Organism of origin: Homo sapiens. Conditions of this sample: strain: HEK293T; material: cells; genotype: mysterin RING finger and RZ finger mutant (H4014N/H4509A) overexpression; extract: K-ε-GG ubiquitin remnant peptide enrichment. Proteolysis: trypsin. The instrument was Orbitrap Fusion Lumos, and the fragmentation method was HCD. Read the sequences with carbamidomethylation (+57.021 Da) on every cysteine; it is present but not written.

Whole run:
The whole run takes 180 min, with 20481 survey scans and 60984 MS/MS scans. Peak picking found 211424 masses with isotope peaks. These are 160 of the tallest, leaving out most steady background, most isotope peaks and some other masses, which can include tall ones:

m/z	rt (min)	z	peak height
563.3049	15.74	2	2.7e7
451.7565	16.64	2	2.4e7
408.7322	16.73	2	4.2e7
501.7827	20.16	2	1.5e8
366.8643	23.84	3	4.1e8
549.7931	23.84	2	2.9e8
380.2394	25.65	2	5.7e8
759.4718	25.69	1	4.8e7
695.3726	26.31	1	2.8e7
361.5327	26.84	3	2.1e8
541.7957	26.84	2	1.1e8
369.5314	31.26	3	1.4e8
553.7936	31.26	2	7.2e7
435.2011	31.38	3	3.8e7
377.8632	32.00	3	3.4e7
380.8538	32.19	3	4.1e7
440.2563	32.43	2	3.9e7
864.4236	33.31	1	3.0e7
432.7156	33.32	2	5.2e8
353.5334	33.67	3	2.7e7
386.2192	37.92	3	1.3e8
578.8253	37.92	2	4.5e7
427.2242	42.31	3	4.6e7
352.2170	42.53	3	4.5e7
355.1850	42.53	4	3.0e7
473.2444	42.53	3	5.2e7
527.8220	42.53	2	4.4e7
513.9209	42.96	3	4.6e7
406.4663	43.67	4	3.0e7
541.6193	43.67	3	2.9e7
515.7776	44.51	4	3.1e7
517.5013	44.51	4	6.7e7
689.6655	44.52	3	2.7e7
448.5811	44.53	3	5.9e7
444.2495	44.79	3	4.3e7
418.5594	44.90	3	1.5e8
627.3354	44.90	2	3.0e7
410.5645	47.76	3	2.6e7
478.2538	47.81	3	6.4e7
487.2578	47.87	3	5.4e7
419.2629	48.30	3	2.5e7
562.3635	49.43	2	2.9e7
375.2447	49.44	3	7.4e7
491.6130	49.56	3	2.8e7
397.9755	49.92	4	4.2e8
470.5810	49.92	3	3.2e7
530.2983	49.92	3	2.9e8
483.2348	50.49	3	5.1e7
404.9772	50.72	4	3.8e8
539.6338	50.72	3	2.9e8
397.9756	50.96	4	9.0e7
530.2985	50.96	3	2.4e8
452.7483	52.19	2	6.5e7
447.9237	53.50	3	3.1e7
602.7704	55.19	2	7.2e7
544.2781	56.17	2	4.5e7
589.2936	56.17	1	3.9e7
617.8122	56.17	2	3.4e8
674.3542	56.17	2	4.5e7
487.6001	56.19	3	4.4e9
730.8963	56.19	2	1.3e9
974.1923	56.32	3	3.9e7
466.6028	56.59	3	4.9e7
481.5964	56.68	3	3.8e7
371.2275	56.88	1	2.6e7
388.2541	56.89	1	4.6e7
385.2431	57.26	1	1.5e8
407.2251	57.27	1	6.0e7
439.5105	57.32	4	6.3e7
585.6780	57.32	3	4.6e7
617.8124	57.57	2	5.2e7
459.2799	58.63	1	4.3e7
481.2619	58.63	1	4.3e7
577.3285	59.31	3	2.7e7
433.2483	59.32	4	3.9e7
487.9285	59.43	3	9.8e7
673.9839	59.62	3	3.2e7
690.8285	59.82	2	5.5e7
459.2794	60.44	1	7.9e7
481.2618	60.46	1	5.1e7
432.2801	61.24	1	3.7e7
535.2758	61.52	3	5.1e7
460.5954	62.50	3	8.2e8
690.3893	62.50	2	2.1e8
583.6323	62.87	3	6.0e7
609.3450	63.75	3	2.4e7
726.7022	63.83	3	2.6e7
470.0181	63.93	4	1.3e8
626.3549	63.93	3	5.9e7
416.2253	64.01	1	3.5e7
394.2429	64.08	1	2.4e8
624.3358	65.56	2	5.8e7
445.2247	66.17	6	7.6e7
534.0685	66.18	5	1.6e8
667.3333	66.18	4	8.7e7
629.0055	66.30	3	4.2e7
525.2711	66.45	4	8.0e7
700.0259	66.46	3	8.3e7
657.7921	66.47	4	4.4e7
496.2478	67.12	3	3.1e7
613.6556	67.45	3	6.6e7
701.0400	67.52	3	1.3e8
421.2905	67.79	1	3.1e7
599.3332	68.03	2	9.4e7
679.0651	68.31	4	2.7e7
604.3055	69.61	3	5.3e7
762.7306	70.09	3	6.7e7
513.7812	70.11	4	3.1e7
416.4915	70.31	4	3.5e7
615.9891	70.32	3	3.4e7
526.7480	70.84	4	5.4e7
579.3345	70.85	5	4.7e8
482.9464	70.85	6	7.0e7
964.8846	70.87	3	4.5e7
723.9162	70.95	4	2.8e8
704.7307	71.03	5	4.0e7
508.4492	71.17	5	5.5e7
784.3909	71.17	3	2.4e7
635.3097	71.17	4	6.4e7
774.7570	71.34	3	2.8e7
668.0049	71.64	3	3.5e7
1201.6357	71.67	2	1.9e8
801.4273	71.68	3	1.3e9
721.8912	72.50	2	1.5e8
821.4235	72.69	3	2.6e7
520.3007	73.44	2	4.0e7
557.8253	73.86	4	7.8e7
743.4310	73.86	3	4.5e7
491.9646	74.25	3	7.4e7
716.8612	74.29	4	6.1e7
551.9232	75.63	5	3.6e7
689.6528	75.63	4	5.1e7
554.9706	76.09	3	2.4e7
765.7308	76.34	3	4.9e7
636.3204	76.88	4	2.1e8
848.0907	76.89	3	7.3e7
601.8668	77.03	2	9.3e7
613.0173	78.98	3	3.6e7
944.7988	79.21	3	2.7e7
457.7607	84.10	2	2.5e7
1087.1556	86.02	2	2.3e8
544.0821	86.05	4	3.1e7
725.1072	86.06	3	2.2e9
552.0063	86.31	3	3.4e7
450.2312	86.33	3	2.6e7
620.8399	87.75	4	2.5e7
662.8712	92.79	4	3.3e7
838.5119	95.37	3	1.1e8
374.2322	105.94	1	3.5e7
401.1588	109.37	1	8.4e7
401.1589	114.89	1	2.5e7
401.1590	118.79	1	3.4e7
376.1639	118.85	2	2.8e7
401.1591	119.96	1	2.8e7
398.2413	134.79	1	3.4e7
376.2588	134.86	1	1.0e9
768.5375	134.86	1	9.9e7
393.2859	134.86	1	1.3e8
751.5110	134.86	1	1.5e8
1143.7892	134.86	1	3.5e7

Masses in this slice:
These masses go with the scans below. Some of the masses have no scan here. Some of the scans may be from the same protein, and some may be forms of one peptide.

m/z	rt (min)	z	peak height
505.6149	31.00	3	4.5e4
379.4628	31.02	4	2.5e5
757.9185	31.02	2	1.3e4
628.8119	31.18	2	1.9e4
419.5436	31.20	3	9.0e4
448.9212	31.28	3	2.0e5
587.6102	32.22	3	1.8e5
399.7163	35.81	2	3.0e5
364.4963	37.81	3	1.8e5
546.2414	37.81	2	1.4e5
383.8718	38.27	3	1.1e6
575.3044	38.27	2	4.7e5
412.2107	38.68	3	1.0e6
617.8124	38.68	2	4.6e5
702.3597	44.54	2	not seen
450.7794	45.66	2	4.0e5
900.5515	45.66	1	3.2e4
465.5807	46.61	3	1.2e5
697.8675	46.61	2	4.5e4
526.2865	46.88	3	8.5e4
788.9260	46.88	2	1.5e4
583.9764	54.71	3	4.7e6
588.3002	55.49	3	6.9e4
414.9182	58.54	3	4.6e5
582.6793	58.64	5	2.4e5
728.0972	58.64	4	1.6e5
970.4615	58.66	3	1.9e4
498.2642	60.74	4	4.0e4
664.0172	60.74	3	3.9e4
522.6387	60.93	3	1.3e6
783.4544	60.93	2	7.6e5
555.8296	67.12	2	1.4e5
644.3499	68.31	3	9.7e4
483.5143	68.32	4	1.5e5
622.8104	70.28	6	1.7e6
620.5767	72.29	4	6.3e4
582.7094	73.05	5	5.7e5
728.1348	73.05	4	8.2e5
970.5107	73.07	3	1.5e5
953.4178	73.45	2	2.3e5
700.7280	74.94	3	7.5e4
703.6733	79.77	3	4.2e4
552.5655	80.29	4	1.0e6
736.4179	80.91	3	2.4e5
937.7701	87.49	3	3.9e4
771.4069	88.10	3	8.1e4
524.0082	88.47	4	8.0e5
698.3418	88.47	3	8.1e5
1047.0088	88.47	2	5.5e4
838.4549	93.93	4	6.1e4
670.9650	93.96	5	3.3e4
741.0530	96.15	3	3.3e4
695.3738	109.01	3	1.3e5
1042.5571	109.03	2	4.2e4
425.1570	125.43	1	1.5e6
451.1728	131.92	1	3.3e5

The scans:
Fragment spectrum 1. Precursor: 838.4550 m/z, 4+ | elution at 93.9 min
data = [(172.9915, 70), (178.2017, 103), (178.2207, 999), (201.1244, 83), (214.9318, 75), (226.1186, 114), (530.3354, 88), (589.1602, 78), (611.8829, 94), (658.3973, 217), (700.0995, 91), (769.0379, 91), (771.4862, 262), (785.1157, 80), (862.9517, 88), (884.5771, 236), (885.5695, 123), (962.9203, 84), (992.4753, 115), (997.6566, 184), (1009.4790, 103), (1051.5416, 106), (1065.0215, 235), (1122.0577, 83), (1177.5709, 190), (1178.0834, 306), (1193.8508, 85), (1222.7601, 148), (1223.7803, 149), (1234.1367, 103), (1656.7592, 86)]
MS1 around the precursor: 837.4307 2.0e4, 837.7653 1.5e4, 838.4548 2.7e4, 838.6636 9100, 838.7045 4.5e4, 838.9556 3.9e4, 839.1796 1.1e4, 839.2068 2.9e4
First choice: DLDELSRYPEDKITPENLPQILLQLK[+114.0429]R (confidence 90%)
Source protein: Matrin-3 (MATR3, P43243)
Identified fragments: 771.4862 (y5), 884.5771 (y6), 1065.0215 (b18^2), 658.3973 (y4), 1177.5709 (b20^2), 997.6566 (y7), 1222.7601 (y9), 992.4753 (b8), 226.1186 (int PQ), 1234.1367 (b21^2), 611.8829 (y9^2), 530.3354 (y3), 201.1244 (a2)

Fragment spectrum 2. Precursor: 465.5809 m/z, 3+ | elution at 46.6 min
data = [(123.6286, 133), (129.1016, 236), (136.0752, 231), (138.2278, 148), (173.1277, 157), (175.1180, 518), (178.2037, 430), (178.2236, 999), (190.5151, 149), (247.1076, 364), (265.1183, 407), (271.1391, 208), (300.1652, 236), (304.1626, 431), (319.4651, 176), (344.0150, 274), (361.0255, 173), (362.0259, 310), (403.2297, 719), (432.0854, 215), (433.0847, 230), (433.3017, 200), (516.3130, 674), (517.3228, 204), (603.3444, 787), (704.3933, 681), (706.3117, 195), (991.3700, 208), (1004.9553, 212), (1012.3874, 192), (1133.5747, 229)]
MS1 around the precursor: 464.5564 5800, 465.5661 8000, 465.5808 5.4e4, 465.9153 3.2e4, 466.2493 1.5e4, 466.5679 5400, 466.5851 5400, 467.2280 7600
First choice: EYVGK[+114.0429]TSLVER (confidence 99%)
Source protein: Ras-related protein Rab-24 (RAB24, Q969Q5)
Identified fragments: 603.3444 (y5), 403.2297 (y3), 704.3933 (y6), 516.3130 (y4), 175.1180 (y1), 304.1626 (y2), 265.1183 (a2), 300.1652 (int GK[+114.0429]), 136.0752 (imm. Y)

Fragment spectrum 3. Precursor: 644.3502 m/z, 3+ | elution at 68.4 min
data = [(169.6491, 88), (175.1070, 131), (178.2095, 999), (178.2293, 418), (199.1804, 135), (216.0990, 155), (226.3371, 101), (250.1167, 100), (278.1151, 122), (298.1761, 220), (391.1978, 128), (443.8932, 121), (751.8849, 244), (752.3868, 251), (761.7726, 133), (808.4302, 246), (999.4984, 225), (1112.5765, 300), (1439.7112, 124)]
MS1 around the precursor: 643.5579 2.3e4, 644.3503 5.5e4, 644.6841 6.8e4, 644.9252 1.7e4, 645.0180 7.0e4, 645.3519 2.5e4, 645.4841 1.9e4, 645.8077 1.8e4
First choice: TTLLNYILTEQHSK[+114.0429]R (confidence 90%)
Source protein: Zinc-regulated GTPase metalloprotein activator 1A (ZNG1A, Q9BRT8) (or a close relative)
Identified fragments: 1112.5765 (y8), 752.3868 (y5-NH3), 808.4302 (y12^2), 751.8849 (y11^2), 999.4984 (y7), 298.1761 (b3-H2O), 175.1070 (a2), 391.1978 (int LNY)

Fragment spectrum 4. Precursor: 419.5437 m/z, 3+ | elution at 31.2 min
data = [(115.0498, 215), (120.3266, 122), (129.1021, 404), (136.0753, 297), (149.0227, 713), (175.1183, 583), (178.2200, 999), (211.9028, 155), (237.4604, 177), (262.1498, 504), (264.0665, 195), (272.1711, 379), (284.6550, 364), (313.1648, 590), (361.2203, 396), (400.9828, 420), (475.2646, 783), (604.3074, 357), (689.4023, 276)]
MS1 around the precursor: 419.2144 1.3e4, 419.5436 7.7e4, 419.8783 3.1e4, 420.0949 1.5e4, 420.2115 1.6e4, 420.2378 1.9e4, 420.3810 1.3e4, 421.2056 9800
First choice: HK[+114.0429]CIENVSR (confidence 99%)
Source protein: RING finger and CHY zinc finger domain-containing protein 1 (RCHY1, Q96PM5)
Identified fragments: 475.2646 (y4), 175.1183 (y1), 262.1498 (y2), 361.2203 (y3), 604.3074 (y5)

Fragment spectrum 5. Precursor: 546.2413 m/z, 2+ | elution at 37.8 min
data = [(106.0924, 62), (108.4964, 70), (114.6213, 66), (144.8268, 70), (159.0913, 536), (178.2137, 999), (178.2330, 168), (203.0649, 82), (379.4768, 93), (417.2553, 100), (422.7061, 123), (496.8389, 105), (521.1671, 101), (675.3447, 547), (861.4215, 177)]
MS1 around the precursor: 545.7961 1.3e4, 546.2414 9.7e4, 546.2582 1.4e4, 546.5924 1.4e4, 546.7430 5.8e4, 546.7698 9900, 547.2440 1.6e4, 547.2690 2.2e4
First choice: DDWEEK[+114.0429]R (confidence 99%)
Source protein: Matrin-3 (MATR3, P43243)
Identified fragments: 675.3447 (y4), 159.0913 (imm. W), 861.4215 (y5), 422.7061 (y5-NH3^2), 417.2553 (y2), 203.0649 (a2)

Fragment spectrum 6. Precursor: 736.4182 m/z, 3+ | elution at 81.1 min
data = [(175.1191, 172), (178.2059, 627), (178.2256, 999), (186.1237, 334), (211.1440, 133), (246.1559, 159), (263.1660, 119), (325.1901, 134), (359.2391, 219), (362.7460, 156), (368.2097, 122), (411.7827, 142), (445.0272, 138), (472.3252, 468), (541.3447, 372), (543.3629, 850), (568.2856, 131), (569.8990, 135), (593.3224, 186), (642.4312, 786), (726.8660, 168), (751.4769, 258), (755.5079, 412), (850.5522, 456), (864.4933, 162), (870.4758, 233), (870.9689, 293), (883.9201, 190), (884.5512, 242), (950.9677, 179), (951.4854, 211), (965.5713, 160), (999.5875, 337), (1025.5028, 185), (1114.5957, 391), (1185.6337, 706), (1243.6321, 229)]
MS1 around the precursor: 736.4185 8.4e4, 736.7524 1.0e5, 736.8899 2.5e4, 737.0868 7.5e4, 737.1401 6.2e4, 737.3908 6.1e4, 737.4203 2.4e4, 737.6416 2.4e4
First choice: KGK[+114.0429]LPIVNEDDELVAIIAR (confidence 80%); or K[+114.0429]GKLPIVNEDDELVAIIAR (confidence 20%)
Positional isomers that this scan does not fully resolve.
Source protein: Inosine-5'-monophosphate dehydrogenase 2 (IMPDH2, P12268)
Identified fragments (best match): 543.3629 (y5), 642.4312 (y6), 472.3252 (y4), 850.5522 (b7), 755.5079 (y7), 1114.5957 (y10), 541.3447 (b4), 999.5875 (y9), 186.1237 (b2), 751.4769 (b6), 884.5512 (y8), 1243.6321 (y11), 359.2391 (y3), 175.1191 (y1), 726.8660 (b12^2), 246.1559 (y2), 211.1440 (int LP)

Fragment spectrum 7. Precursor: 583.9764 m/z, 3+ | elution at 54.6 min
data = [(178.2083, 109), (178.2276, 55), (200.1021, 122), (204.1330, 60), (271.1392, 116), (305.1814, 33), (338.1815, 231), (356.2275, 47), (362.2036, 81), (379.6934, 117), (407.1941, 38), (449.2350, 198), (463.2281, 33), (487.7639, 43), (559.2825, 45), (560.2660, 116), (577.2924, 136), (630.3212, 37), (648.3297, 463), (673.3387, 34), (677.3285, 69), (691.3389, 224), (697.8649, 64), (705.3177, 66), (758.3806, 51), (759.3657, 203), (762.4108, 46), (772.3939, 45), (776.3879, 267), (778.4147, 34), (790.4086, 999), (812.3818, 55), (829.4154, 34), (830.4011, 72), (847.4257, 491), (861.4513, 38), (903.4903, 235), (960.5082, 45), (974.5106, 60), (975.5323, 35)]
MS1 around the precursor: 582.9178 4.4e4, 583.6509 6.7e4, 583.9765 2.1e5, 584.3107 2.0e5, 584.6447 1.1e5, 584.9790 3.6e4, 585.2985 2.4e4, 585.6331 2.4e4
First choice: QLQEKIYAVEGTQSR (confidence 45%); or QLQEKYIAVEGTQSR (confidence 10%)
Two adjacent residues could be the other way round.
Source protein: Integrin alpha-D (ITGAD, Q13349), if the peptide is right
Identified fragments (best match): 847.4257 (y8), 776.3879 (y7), 903.4903 (b7), 759.3657 (y7-NH3), 379.6934 (y7-H2O^2), 362.2036 (b6-NH3^2), 830.4011 (y8-NH3), 758.3806 (y7-H2O), 487.7639 (b8^2), 829.4154 (y8-H2O)

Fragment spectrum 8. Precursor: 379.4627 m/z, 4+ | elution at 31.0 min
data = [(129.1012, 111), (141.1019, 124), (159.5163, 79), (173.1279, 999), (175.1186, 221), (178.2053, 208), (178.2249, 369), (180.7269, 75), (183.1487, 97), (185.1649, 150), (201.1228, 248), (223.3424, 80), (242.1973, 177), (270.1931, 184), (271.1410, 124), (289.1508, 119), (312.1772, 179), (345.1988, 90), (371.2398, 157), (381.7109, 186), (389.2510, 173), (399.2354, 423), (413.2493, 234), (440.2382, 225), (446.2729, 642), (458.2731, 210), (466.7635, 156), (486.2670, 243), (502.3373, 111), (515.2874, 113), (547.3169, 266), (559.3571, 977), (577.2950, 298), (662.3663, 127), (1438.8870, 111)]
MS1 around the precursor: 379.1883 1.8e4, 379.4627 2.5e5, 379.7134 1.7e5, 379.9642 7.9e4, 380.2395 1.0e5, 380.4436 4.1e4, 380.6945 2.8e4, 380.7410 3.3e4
First choice: RIESPLK[+114.0429]HQHR (confidence 99%)
Source protein: mRNA export factor RAE1 (RAE1, P78406)
Identified fragments: 399.2354 (b3), 577.2950 (y4), 486.2670 (b4), 440.2382 (y3), 175.1186 (y1), 458.2731 (a4), 270.1931 (b2), 312.1772 (y2), 242.1973 (a2), 371.2398 (a3), 466.7635 (y6^2), 289.1508 (y4^2), 515.2874 (y7^2)

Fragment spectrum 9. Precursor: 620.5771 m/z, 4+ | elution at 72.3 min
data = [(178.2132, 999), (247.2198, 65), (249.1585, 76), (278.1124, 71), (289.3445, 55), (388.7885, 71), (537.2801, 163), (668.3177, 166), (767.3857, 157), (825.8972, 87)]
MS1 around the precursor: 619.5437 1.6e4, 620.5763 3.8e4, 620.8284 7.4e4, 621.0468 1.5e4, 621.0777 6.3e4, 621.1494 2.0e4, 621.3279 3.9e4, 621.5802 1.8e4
First choice: IYNYYKKFSYKTIVMGASFR (confidence 60%)
Source protein: Transaldolase (TALDO1, P37837), if the peptide is right
Identified fragments: 668.3177 (y6), 537.2801 (y5), 767.3857 (y7), 249.1585 (a2)

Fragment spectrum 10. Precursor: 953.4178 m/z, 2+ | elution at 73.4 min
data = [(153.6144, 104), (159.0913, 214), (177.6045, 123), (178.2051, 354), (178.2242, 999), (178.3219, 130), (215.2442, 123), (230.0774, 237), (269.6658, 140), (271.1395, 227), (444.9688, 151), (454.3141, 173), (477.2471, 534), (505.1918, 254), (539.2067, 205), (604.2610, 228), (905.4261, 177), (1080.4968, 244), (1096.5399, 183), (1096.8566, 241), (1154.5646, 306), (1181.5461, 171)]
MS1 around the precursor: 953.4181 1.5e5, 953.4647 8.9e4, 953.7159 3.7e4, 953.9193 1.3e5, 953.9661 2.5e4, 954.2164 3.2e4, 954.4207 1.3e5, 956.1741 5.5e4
First choice: AK[+114.0429]YPDYEVTWANDGY (confidence 90%)
Source protein: 14 kDa phosphohistidine phosphatase (PHPT1, Q9NRX4)
Identified fragments: 477.2471 (b3), 505.1918 (int PDYE), 1080.4968 (b8), 604.2610 (int PDYEV), 159.0913 (imm. W), 539.2067 (y5), 1181.5461 (b9)

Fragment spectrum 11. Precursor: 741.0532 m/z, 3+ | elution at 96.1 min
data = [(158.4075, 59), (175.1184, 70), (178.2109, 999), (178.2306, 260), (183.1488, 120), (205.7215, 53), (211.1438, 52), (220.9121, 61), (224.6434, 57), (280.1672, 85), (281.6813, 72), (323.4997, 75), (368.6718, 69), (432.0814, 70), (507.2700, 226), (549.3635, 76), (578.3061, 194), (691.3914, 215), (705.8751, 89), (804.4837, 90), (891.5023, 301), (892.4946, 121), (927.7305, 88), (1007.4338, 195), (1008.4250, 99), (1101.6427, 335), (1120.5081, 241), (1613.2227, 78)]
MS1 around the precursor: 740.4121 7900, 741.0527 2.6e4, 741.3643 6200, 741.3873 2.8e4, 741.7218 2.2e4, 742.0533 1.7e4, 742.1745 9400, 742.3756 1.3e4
First choice: GK[+114.0429]MDEQGFLPISLIAGFQR (confidence 90%)
Source protein: La-related protein 1B (LARP1B, Q659C4)
Identified fragments: 1101.6427 (y10), 891.5023 (y8), 1120.5081 (b9), 507.2700 (y4), 691.3914 (y6), 1007.4338 (b8), 578.3061 (y5), 183.1488 (int LP-CO), 804.4837 (y7), 175.1184 (y1), 211.1438 (int LP)

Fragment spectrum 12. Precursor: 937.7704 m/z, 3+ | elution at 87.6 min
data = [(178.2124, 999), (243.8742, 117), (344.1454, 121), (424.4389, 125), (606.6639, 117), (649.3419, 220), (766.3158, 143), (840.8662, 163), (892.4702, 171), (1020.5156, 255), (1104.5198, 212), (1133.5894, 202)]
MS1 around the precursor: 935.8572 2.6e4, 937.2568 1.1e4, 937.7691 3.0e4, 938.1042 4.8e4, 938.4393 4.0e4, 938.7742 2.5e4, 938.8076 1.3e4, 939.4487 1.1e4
First choice: DIDFLKEEEHDCFLEEIMTK[+114.0429]R (confidence 90%)
Source protein: Inosine-5'-monophosphate dehydrogenase 2 (IMPDH2, P12268)
Identified fragments: 1020.5156 (y7), 649.3419 (y4), 1104.5198 (y16^2), 1133.5894 (y8), 766.3158 (b12^2), 344.1454 (b3)

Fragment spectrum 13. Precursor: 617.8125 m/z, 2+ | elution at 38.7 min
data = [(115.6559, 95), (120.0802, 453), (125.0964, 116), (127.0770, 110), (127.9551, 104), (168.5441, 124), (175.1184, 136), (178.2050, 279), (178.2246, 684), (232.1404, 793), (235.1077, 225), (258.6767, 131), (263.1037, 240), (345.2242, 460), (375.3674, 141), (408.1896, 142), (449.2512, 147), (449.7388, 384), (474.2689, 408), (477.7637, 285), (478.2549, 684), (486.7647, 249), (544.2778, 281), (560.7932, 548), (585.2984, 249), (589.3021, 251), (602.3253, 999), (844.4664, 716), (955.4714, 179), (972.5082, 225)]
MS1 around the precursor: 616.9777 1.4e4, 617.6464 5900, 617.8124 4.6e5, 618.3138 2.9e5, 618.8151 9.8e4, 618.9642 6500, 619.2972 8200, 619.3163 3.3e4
First choice: FDQK[+114.0429]QELGR (confidence 99%)
Source protein: Matrin-3 (MATR3, P43243)
Identified fragments: 602.3253 (y5), 232.1404 (y2), 844.4664 (y6), 478.2549 (y7-NH3^2), 345.2242 (y3), 120.0802 (imm. F), 474.2689 (y4), 477.7637 (y7-H2O^2), 544.2778 (y8^2), 585.2984 (y5-NH3), 486.7647 (y7^2), 263.1037 (b2), 235.1077 (a2), 175.1184 (y1)

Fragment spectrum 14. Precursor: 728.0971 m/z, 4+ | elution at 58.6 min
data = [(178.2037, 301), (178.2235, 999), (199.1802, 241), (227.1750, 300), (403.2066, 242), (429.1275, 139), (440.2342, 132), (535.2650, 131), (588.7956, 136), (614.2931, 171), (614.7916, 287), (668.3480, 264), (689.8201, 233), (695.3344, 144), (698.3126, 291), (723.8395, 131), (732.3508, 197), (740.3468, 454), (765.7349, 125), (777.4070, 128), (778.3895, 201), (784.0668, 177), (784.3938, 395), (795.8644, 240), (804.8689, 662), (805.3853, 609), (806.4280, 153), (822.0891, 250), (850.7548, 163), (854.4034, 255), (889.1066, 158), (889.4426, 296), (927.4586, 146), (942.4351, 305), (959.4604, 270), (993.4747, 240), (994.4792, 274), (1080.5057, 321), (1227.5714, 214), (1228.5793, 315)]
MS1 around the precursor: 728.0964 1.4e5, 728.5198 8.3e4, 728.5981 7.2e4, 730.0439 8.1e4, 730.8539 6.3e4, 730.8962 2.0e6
First choice: EDDSIRPFK[+114.0429]VETSDEEIHDLHQR (confidence 99%)
Source protein: Epoxide hydrolase 1 (EPHX1, P07099)
Identified fragments: 804.8689 (y13^2), 740.3468 (y12^2), 942.4351 (b8-H2O), 889.4426 (y21^3 iso1), 698.3126 (b6-H2O), 668.3480 (y5), 854.4034 (y14^2), 403.2066 (y6^2), 795.8644 (y13-H2O^2), 689.8201 (y11^2), 784.0668 (y18^3), 850.7548 (y20^3), 889.1066 (y21^3), 927.4586 (y22^3), 429.1275 (b4-H2O), 588.7956 (y9^2), 440.2342 (y3), 723.8395 (parent-NH3^4)

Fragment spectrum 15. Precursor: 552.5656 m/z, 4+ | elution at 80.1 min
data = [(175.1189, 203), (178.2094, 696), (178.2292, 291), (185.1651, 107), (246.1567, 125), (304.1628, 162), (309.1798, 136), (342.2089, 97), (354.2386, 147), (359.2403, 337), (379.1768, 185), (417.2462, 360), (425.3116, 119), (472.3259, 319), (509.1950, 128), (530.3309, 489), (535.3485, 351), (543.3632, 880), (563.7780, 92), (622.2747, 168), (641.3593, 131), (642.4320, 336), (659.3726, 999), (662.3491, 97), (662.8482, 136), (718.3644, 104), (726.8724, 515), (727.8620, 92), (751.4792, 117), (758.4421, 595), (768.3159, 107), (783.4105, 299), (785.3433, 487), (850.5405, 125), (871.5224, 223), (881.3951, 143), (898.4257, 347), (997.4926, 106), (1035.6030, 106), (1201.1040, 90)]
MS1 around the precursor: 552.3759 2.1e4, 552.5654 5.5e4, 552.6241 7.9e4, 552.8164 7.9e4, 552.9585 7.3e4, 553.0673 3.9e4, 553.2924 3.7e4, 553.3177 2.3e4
First choice: K[+114.0429]GKLPIVNEDDELVAIIAR (confidence 65%); or KGK[+114.0429]LPIVNEDDELVAIIAR (confidence 30%)
Positional isomers that this scan does not fully resolve.
Source protein: Inosine-5'-monophosphate dehydrogenase 2 (IMPDH2, P12268)
Identified fragments (best match): 543.3632 (y5), 726.8724 (b12^2), 359.2403 (y3), 642.4320 (y6), 472.3259 (y4), 783.4105 (b13^2), 175.1189 (y1), 662.8482 (b11^2 iso1), 850.5405 (b7), 246.1567 (y2), 751.4792 (b6), 718.3644 (b12-NH3^2), 342.2089 (y3-NH3), 662.3491 (b11^2)

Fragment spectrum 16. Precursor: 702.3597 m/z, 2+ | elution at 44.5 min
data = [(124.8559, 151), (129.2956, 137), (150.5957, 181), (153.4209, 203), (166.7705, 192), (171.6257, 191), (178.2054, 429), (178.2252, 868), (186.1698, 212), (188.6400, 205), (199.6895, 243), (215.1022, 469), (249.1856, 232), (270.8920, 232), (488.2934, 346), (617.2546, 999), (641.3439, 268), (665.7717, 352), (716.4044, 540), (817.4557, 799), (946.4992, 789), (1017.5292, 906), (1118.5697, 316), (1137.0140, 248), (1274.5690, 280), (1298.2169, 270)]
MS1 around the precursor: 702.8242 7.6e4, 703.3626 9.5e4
First choice: VDATAETDLAK[+114.0429]R (confidence 99%)
Source protein: Protein disulfide-isomerase A4 (PDIA4, P13667)
Identified fragments: 1017.5292 (y8), 817.4557 (y6), 946.4992 (y7), 716.4044 (y5), 215.1022 (b2), 488.2934 (y3), 1118.5697 (y9)

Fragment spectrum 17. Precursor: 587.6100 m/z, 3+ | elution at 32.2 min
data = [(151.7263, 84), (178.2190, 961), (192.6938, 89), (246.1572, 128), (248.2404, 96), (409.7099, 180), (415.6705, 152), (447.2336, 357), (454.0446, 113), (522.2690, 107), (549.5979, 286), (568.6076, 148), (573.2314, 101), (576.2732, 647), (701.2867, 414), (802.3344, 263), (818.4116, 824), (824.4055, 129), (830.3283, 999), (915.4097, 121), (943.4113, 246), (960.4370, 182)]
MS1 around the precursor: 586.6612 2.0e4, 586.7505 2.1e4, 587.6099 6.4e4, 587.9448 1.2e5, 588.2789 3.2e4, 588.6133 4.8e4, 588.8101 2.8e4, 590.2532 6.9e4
First choice: RDEEGNEIK[+114.0429]ESNAR (confidence 90%)
Source protein: RNA polymerase-associated protein LEO1 (LEO1, Q8WVC0)
Identified fragments: 830.3283 (b7), 818.4116 (y6), 576.2732 (y5), 701.2867 (b6), 447.2336 (y4), 802.3344 (a7), 943.4113 (b8), 409.7099 (y6^2), 415.6705 (b7^2), 246.1572 (y2)

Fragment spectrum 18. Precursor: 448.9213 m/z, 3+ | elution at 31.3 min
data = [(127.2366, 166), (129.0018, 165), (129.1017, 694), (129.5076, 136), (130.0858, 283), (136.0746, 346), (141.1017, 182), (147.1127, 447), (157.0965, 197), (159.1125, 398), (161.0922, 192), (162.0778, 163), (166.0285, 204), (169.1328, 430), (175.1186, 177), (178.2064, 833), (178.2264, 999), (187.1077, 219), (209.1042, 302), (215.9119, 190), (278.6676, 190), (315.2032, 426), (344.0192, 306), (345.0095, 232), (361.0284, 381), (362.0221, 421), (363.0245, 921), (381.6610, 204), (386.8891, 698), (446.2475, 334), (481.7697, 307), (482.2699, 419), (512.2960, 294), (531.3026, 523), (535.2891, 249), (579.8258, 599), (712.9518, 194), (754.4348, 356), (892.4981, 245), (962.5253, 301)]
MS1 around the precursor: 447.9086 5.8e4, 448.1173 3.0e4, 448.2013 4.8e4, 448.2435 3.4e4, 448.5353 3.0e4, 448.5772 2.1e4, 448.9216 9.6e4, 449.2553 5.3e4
First choice: VSPVAHK[+114.0429]HLSR (confidence 99%)
Source protein: TBC1 domain family member 10A (TBC1D10A, Q9BXI6)
Identified fragments: 386.8891 (y9^3), 579.8258 (y9^2), 531.3026 (y8^2), 159.1125 (a2), 754.4348 (y5), 446.2475 (y6^2), 481.7697 (y7^2), 962.5253 (y7), 512.2960 (y4), 187.1077 (b2), 175.1186 (y1)

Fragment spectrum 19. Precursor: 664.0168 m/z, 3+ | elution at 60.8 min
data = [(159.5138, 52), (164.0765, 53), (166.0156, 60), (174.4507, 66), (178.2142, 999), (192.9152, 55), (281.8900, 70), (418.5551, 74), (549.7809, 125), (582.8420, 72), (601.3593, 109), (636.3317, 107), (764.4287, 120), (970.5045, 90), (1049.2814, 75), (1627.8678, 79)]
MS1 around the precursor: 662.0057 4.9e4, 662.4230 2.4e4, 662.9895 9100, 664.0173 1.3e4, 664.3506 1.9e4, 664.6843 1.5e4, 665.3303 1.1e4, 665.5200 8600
First choice: K[+114.0429]EREELAQQYEAILR (confidence 90%)
Source protein: Synaptic vesicle glycoprotein 2A (SV2A, Q7L0J3)
Identified fragments: 549.7809 (b8^2), 764.4287 (y6), 601.3593 (y5), 970.5045 (b7)

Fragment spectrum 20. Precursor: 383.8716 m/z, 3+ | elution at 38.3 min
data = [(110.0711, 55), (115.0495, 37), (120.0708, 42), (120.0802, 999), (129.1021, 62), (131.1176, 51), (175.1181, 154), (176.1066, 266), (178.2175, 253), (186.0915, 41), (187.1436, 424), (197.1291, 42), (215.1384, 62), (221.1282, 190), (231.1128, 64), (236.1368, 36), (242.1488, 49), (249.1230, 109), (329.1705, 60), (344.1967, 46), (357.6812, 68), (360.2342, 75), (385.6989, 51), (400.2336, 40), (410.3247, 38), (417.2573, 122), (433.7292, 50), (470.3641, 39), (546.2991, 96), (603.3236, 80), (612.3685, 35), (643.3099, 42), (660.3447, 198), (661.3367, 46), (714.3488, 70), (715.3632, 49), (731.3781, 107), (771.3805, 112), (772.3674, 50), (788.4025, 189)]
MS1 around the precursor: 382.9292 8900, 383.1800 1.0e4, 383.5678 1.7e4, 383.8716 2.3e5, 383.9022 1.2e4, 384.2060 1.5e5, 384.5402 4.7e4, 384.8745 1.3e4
First choice: FTIQNEK[+114.0429]R (confidence 99%)
Source protein: Phospholipid scramblase 1 (PLSCR1, O15162)
Identified fragments: 120.0802 (imm. F), 187.1436 (int TI-CO), 660.3447 (y4), 221.1282 (a2), 788.4025 (y5), 175.1181 (y1), 417.2573 (y2), 771.3805 (y5-NH3), 249.1230 (b2), 546.2991 (y3), 231.1128 (b2-H2O), 215.1384 (int TI), 385.6989 (y5-H2O^2), 242.1488 (int IQ), 344.1967 (b3-H2O), 643.3099 (y4-NH3), 197.1291 (int TI-H2O), 400.2336 (y2-NH3)

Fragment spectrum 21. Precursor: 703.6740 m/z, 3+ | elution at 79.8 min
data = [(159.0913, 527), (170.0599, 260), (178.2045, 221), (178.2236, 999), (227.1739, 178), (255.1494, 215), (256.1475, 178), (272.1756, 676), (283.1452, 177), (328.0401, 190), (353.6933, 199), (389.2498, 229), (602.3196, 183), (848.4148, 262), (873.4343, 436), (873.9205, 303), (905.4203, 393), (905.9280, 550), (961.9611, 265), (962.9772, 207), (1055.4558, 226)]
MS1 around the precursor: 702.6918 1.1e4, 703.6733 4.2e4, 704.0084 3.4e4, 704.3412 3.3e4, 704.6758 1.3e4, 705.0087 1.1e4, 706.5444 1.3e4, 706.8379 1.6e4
First choice: WLDMLNNWDKWM[+15.9949]AK[+114.0429]K (confidence 25%); or WLDM[+15.9949]LNNWDKWMAK[+114.0429]K (confidence 25%); or WLDM[+15.9949]LNNWDKWMAKK[+114.0429] (confidence 5%)
Positional isomers that this scan does not fully resolve.
Source protein: TBC1 domain family member 10A (TBC1D10A, Q9BXI6), if the peptide is right
Identified fragments (best match): 272.1756 (a2), 905.9280 (y13^2 iso1), 159.0913 (imm. W), 905.4203 (y13^2), 961.9611 (y14^2), 389.2498 (y2), 1055.4558 (b8-H2O)

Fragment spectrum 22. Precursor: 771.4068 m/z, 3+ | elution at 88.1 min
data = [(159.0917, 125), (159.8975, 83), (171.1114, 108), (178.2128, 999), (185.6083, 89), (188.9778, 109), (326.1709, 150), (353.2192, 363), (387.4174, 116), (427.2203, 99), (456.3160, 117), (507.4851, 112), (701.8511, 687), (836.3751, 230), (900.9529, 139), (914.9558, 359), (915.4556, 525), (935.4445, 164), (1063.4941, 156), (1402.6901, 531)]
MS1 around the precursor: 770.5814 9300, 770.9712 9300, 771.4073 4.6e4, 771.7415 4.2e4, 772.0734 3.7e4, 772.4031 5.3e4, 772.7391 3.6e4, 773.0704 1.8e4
First choice: LGLSIPDLTPK[+114.0429]QVDMWQTR (confidence 90%)
Source protein: Transmembrane protein 65 (TMEM65, Q6PI78)
Identified fragments: 701.8511 (y10^2), 1402.6901 (y10), 915.4556 (y14^2 iso1), 353.2192 (b4-H2O), 914.9558 (y14^2), 836.3751 (y6), 935.4445 (y7), 1063.4941 (y8), 326.1709 (int IPD), 159.0917 (imm. W), 171.1114 (b2), 427.2203 (int PDLT)

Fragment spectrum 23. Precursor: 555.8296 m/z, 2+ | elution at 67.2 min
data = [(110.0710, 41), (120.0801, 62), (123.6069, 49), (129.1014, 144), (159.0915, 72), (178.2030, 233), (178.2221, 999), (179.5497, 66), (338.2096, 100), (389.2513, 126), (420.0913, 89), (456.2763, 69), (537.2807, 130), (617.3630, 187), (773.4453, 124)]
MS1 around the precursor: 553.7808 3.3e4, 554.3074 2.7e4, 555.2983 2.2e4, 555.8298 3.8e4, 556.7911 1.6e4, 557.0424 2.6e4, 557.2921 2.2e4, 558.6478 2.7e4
First choice: [-17.0265]-QILGVIDK[+114.0429]K (confidence 90%)
Source protein: Caprin-1 (CAPRIN1, Q14444)
Identified fragments: 617.3630 (y4), 129.1014 (y1-H2O), 389.2513 (y2), 773.4453 (y6), 338.2096 (b3)

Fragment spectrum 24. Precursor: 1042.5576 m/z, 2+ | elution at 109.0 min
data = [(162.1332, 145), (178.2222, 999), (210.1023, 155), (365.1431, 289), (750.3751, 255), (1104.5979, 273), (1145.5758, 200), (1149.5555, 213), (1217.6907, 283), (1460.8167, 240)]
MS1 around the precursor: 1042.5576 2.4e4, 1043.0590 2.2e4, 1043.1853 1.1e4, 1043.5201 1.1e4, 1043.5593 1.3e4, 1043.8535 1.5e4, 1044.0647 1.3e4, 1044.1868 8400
First choice: SNYFLK[+114.0429]IIQLLDDYPK (confidence 90%)
Source protein: Large ribosomal subunit protein uL10 (RPLP0, P05388) (or a close relative)
Identified fragments: 365.1431 (b3), 1217.6907 (y10), 1104.5979 (y9), 750.3751 (y6)

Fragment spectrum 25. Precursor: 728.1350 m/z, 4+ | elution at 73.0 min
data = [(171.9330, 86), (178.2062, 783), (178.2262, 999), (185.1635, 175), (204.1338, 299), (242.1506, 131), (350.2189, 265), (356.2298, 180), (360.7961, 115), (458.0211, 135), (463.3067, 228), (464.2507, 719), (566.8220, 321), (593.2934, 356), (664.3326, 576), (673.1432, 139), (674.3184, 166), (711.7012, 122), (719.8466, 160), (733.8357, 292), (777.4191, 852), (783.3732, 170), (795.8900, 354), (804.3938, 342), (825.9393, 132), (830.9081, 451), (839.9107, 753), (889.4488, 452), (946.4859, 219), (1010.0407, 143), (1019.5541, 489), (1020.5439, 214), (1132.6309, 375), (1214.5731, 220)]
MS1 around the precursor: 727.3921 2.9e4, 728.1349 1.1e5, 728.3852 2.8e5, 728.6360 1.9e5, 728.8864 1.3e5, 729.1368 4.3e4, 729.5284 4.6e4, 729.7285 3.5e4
First choice: VIHLSNLPHSGYSDSAVLK[+114.0429]LAEPYGK (confidence 90%)
Source protein: Matrin-3 (MATR3, P43243)
Identified fragments: 777.4191 (y7), 839.9107 (b16^2), 464.2507 (y4), 664.3326 (y6), 1019.5541 (y8), 889.4488 (b17^2), 830.9081 (b16-H2O^2), 1132.6309 (y9), 593.2934 (y5), 795.8900 (b15-NH3^2), 804.3938 (b15^2), 566.8220 (y9^2), 204.1338 (y2), 350.2189 (b3), 463.3067 (b4), 356.2298 (int LK[+114.0429]), 185.1635 (a2), 711.7012 (b19^3)

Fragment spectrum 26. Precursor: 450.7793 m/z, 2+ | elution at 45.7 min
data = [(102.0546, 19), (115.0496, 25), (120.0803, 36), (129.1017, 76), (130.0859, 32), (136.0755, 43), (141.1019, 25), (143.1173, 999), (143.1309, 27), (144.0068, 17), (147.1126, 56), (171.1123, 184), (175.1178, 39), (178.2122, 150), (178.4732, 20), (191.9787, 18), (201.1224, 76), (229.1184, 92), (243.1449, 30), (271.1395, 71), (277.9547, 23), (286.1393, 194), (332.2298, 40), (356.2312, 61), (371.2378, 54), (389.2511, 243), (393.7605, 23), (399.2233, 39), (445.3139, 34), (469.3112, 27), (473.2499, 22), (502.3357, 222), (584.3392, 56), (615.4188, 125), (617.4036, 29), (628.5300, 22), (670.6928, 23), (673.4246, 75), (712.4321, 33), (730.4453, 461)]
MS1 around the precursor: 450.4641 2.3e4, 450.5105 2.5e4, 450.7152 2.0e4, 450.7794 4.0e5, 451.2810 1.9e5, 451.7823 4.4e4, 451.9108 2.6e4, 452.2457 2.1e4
First choice: GIDLLK[+114.0429]K (confidence 95%)
Source protein: Matrin-3 (MATR3, P43243) (or a close relative)
Identified fragments: 143.1173 (a2), 730.4453 (y5), 389.2511 (y2), 502.3357 (y3), 286.1393 (b3), 171.1123 (b2), 615.4188 (y4), 229.1184 (int ID), 129.1017 (y1-H2O), 201.1224 (int ID-CO), 356.2312 (int LK[+114.0429]), 584.3392 (int DLLK[+114.0429]), 147.1126 (y1), 371.2378 (y2-H2O), 399.2233 (b4), 712.4321 (y5-H2O), 130.0859 (y1-NH3), 469.3112 (int LLK[+114.0429])

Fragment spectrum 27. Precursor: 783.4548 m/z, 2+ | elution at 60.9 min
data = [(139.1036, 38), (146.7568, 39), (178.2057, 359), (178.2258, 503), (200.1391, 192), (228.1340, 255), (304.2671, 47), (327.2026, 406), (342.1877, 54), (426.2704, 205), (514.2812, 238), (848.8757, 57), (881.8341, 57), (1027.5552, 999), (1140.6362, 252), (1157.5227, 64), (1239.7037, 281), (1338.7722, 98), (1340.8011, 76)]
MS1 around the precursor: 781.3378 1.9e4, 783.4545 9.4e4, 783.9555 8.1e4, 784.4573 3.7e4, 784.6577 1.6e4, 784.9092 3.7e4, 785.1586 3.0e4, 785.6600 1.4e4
First choice: NLVVIPK[+114.0429]SVTPER (confidence 90%)
Source protein: Aldo-keto reductase family 1 member B1 (AKR1B1, P15121)
Identified fragments: 1027.5552 (y8), 327.2026 (b3), 1239.7037 (y10), 228.1340 (b2), 1140.6362 (y9), 514.2812 (y8^2), 426.2704 (b4), 200.1391 (a2), 1338.7722 (y11)

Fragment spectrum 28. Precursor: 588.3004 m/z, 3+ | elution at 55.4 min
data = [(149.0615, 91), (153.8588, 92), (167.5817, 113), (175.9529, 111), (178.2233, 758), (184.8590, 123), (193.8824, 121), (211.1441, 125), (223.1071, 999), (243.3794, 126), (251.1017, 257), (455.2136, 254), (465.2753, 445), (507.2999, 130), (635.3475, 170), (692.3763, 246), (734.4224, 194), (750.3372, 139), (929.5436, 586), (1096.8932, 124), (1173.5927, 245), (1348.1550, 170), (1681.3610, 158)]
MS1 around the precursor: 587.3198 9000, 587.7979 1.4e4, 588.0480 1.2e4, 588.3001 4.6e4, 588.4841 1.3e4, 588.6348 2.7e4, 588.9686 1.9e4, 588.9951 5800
First choice: SYEPLEDPGVK[+114.0429]SVTK (confidence 55%); or SYEPLEDPGVKSVTK[+114.0429] (confidence 35%)
Positional isomers that this scan does not fully resolve.
Source protein: Transaldolase (TALDO1, P37837)
Identified fragments (best match): 223.1071 (a2), 929.5436 (y8), 465.2753 (y8^2), 251.1017 (b2), 455.2136 (int PLED), 692.3763 (y12^2), 1173.5927 (y10), 635.3475 (y11-NH3^2), 211.1441 (int PL)

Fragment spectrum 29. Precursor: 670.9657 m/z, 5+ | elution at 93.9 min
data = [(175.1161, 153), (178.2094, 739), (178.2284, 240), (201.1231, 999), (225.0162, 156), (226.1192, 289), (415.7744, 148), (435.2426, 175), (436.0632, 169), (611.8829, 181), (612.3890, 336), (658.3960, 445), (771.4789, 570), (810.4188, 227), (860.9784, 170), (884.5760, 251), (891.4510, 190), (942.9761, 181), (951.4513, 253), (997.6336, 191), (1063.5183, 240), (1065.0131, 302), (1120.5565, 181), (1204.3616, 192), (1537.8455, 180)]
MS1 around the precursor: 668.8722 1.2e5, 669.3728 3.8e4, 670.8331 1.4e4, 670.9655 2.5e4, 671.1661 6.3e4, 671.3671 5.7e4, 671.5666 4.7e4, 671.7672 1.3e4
The same neutral mass as scan 1, in a different charge state and at about the same time. The peaks in common include scan 1's b18^2, y4, y5, y6, y7 and y9^2.
First choice: DLDELSRYPEDKITPENLPQILLQLK[+114.0429]R (confidence 90%)
Source protein: Matrin-3 (MATR3, P43243)
Identified fragments: 201.1231 (a2), 771.4789 (y5), 658.3960 (y4), 1065.0131 (b18^2), 226.1192 (int PQ), 951.4513 (b16^2), 884.5760 (y6), 997.6336 (y7), 611.8829 (y9^2), 175.1161 (y1)

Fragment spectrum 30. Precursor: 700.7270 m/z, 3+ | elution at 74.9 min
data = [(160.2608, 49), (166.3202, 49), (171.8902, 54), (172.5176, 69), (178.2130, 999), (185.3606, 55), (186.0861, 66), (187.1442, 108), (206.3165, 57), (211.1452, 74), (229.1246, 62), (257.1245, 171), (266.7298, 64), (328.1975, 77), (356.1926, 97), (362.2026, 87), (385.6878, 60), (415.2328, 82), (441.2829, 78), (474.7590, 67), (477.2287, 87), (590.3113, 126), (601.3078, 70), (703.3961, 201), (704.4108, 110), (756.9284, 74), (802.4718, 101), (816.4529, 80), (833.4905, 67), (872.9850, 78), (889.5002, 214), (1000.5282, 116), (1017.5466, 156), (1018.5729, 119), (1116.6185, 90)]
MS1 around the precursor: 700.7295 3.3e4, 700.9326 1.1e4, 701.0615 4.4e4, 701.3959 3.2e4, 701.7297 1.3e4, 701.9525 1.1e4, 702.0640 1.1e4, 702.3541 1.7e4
First choice: AGGAVLTK[+114.0429]ATVQSVLLDSAGK (confidence 99%)
Source protein: All-trans-retinol 13,14-reductase (RETSAT, Q6NUM9)
Identified fragments: 889.5002 (y9), 703.3961 (y7), 257.1245 (b4), 1017.5466 (y10), 590.3113 (y6), 1000.5282 (y10-NH3), 802.4718 (y8), 356.1926 (b5), 1116.6185 (y11), 362.2026 (y4), 477.2287 (y5), 816.4529 (y15^2), 872.9850 (y16^2), 328.1975 (a5), 756.9284 (y14-H2O^2), 186.0861 (b3)

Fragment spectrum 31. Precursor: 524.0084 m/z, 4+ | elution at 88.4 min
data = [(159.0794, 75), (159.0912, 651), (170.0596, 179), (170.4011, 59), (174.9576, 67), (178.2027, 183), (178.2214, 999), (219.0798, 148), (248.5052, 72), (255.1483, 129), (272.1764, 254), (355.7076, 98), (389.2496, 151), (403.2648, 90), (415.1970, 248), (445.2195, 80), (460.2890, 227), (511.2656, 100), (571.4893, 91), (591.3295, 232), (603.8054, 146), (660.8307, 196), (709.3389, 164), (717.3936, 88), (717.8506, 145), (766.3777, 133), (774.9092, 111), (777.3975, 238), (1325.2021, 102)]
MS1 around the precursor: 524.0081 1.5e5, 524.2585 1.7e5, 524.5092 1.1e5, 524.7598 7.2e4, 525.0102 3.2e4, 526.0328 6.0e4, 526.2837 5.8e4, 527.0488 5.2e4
First choice: WLDMLNNWDKWMAK[+114.0429]K (confidence 95%)
Source protein: TBC1 domain family member 10A (TBC1D10A, Q9BXI6)
Identified fragments: 159.0912 (imm. W), 272.1764 (a2), 415.1970 (b3), 777.3975 (y5), 591.3295 (y4), 460.2890 (y3), 660.8307 (y9^2), 709.3389 (y10-NH3^2), 389.2496 (y2), 603.8054 (y8^2), 717.8506 (y10^2), 445.2195 (int MAK[+114.0429])

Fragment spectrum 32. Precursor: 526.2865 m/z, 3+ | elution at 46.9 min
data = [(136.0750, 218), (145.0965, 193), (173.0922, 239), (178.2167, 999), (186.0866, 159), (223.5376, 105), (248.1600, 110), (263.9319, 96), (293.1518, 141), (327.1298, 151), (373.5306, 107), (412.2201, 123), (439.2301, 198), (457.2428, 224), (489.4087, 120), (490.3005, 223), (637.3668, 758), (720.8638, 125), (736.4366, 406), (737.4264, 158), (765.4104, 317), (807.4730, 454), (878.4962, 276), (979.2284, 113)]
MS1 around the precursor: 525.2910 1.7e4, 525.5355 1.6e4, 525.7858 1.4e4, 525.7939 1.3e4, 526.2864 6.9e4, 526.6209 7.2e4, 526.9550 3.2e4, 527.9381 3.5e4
First choice: QGTGLQGQAVFK[+114.0429]TK (confidence 98%)
Source protein: RNA polymerase-associated protein LEO1 (LEO1, Q8WVC0)
Identified fragments: 637.3668 (y4), 807.4730 (y6), 736.4366 (y5), 457.2428 (b5), 490.3005 (y3), 439.2301 (b5-H2O), 186.0866 (b2), 327.1298 (b4-NH3), 248.1600 (y2)

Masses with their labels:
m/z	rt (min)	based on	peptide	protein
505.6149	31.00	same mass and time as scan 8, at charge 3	RIESPLK[+114.0429]HQHR	RAE1
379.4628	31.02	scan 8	RIESPLK[+114.0429]HQHR	RAE1
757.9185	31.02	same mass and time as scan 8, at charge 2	RIESPLK[+114.0429]HQHR	RAE1
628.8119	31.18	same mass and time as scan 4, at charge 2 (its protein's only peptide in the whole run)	HK[+114.0429]CIENVSR	RCHY1 (rests on one peptide)
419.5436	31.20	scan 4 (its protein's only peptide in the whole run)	HK[+114.0429]CIENVSR	RCHY1 (rests on one peptide)
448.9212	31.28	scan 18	VSPVAHK[+114.0429]HLSR	TBC1D10A
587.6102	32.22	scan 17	RDEEGNEIK[+114.0429]ESNAR	LEO1
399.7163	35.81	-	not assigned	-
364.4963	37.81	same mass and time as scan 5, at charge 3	DDWEEK[+114.0429]R	MATR3
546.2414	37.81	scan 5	DDWEEK[+114.0429]R	MATR3
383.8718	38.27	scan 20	FTIQNEK[+114.0429]R	PLSCR1
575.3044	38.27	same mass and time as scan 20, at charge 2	FTIQNEK[+114.0429]R	PLSCR1
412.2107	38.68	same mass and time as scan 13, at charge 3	FDQK[+114.0429]QELGR	MATR3
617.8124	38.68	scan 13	FDQK[+114.0429]QELGR	MATR3
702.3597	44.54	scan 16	VDATAETDLAK[+114.0429]R	PDIA4
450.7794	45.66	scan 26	GIDLLK[+114.0429]K	MATR3 (or a close relative)
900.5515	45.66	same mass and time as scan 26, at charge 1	GIDLLK[+114.0429]K	MATR3 (or a close relative)
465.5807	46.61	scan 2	EYVGK[+114.0429]TSLVER	RAB24
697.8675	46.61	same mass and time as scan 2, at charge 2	EYVGK[+114.0429]TSLVER	RAB24
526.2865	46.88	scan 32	QGTGLQGQAVFK[+114.0429]TK	LEO1
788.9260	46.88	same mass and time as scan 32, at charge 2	QGTGLQGQAVFK[+114.0429]TK	LEO1
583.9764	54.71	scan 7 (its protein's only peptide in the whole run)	QLQEKIYAVEGTQSR (only a guess)	ITGAD, if the peptide is right (rests on one peptide)
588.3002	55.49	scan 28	SYEPLEDPGVK[+114.0429]SVTK (site uncertain)	TALDO1
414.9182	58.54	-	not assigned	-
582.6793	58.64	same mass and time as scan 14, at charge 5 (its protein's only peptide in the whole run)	EDDSIRPFK[+114.0429]VETSDEEIHDLHQR	EPHX1 (rests on one peptide)
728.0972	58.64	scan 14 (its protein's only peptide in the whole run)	EDDSIRPFK[+114.0429]VETSDEEIHDLHQR	EPHX1 (rests on one peptide)
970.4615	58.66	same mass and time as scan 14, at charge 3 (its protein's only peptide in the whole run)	EDDSIRPFK[+114.0429]VETSDEEIHDLHQR	EPHX1 (rests on one peptide)
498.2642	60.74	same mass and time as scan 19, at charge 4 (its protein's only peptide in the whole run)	K[+114.0429]EREELAQQYEAILR	SV2A (rests on one peptide)
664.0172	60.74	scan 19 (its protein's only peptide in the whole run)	K[+114.0429]EREELAQQYEAILR	SV2A (rests on one peptide)
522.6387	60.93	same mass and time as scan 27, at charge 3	NLVVIPK[+114.0429]SVTPER	AKR1B1
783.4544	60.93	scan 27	NLVVIPK[+114.0429]SVTPER	AKR1B1
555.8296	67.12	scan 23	[-17.0265]-QILGVIDK[+114.0429]K	CAPRIN1
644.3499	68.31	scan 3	TTLLNYILTEQHSK[+114.0429]R	ZNG1A (or a close relative)
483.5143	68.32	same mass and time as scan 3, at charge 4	TTLLNYILTEQHSK[+114.0429]R	ZNG1A (or a close relative)
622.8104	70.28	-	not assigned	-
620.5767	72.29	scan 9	IYNYYKKFSYKTIVMGASFR (uncertain)	TALDO1, if the peptide is right
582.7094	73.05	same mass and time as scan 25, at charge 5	VIHLSNLPHSGYSDSAVLK[+114.0429]LAEPYGK	MATR3
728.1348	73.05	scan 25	VIHLSNLPHSGYSDSAVLK[+114.0429]LAEPYGK	MATR3
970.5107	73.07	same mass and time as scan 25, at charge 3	VIHLSNLPHSGYSDSAVLK[+114.0429]LAEPYGK	MATR3
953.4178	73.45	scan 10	AK[+114.0429]YPDYEVTWANDGY	PHPT1
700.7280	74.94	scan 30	AGGAVLTK[+114.0429]ATVQSVLLDSAGK	RETSAT
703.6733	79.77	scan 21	WLDMLNNWDKWM[+15.9949]AK[+114.0429]K (only a guess)	TBC1D10A, if the peptide is right
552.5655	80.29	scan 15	K[+114.0429]GKLPIVNEDDELVAIIAR (site uncertain)	IMPDH2
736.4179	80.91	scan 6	KGK[+114.0429]LPIVNEDDELVAIIAR (site uncertain)	IMPDH2
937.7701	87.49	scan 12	DIDFLKEEEHDCFLEEIMTK[+114.0429]R	IMPDH2
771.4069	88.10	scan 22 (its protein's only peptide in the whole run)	LGLSIPDLTPK[+114.0429]QVDMWQTR	TMEM65 (rests on one peptide)
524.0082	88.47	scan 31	WLDMLNNWDKWMAK[+114.0429]K	TBC1D10A
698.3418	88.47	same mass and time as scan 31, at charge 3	WLDMLNNWDKWMAK[+114.0429]K	TBC1D10A
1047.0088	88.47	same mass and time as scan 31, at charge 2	WLDMLNNWDKWMAK[+114.0429]K	TBC1D10A
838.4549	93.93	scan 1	DLDELSRYPEDKITPENLPQILLQLK[+114.0429]R	MATR3
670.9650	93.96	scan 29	DLDELSRYPEDKITPENLPQILLQLK[+114.0429]R	MATR3
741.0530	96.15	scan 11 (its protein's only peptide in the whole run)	GK[+114.0429]MDEQGFLPISLIAGFQR	LARP1B (rests on one peptide)
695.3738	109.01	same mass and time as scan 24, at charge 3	SNYFLK[+114.0429]IIQLLDDYPK	RPLP0 (or a close relative)
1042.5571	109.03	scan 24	SNYFLK[+114.0429]IIQLLDDYPK	RPLP0 (or a close relative)
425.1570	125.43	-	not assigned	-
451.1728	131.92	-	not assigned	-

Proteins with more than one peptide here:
- Scans 1, 5, 13, 25, 26 and 29: 5 peptides of Matrin-3 (MATR3, P43243). These scans cover residues 121-147, 176-182, 488-522 and 583-589 of its 847 residues. 1 of the peptides could also come from a close relative.
- Scans 6, 12 and 15: 2 peptides of Inosine-5'-monophosphate dehydrogenase 2 (IMPDH2, P12268). These scans cover residues 162-182 and 206-224 of its 514 residues.
- Scans 17 and 32: 2 peptides of RNA polymerase-associated protein LEO1 (LEO1, Q8WVC0). These scans cover residues 426-439 and 475-488 of its 666 residues.
- Scans 18 and 31: 2 peptides of TBC1 domain family member 10A (TBC1D10A, Q9BXI6). These scans cover residues 86-100 and 252-262 of its 508 residues. Scan 21 may belong here too.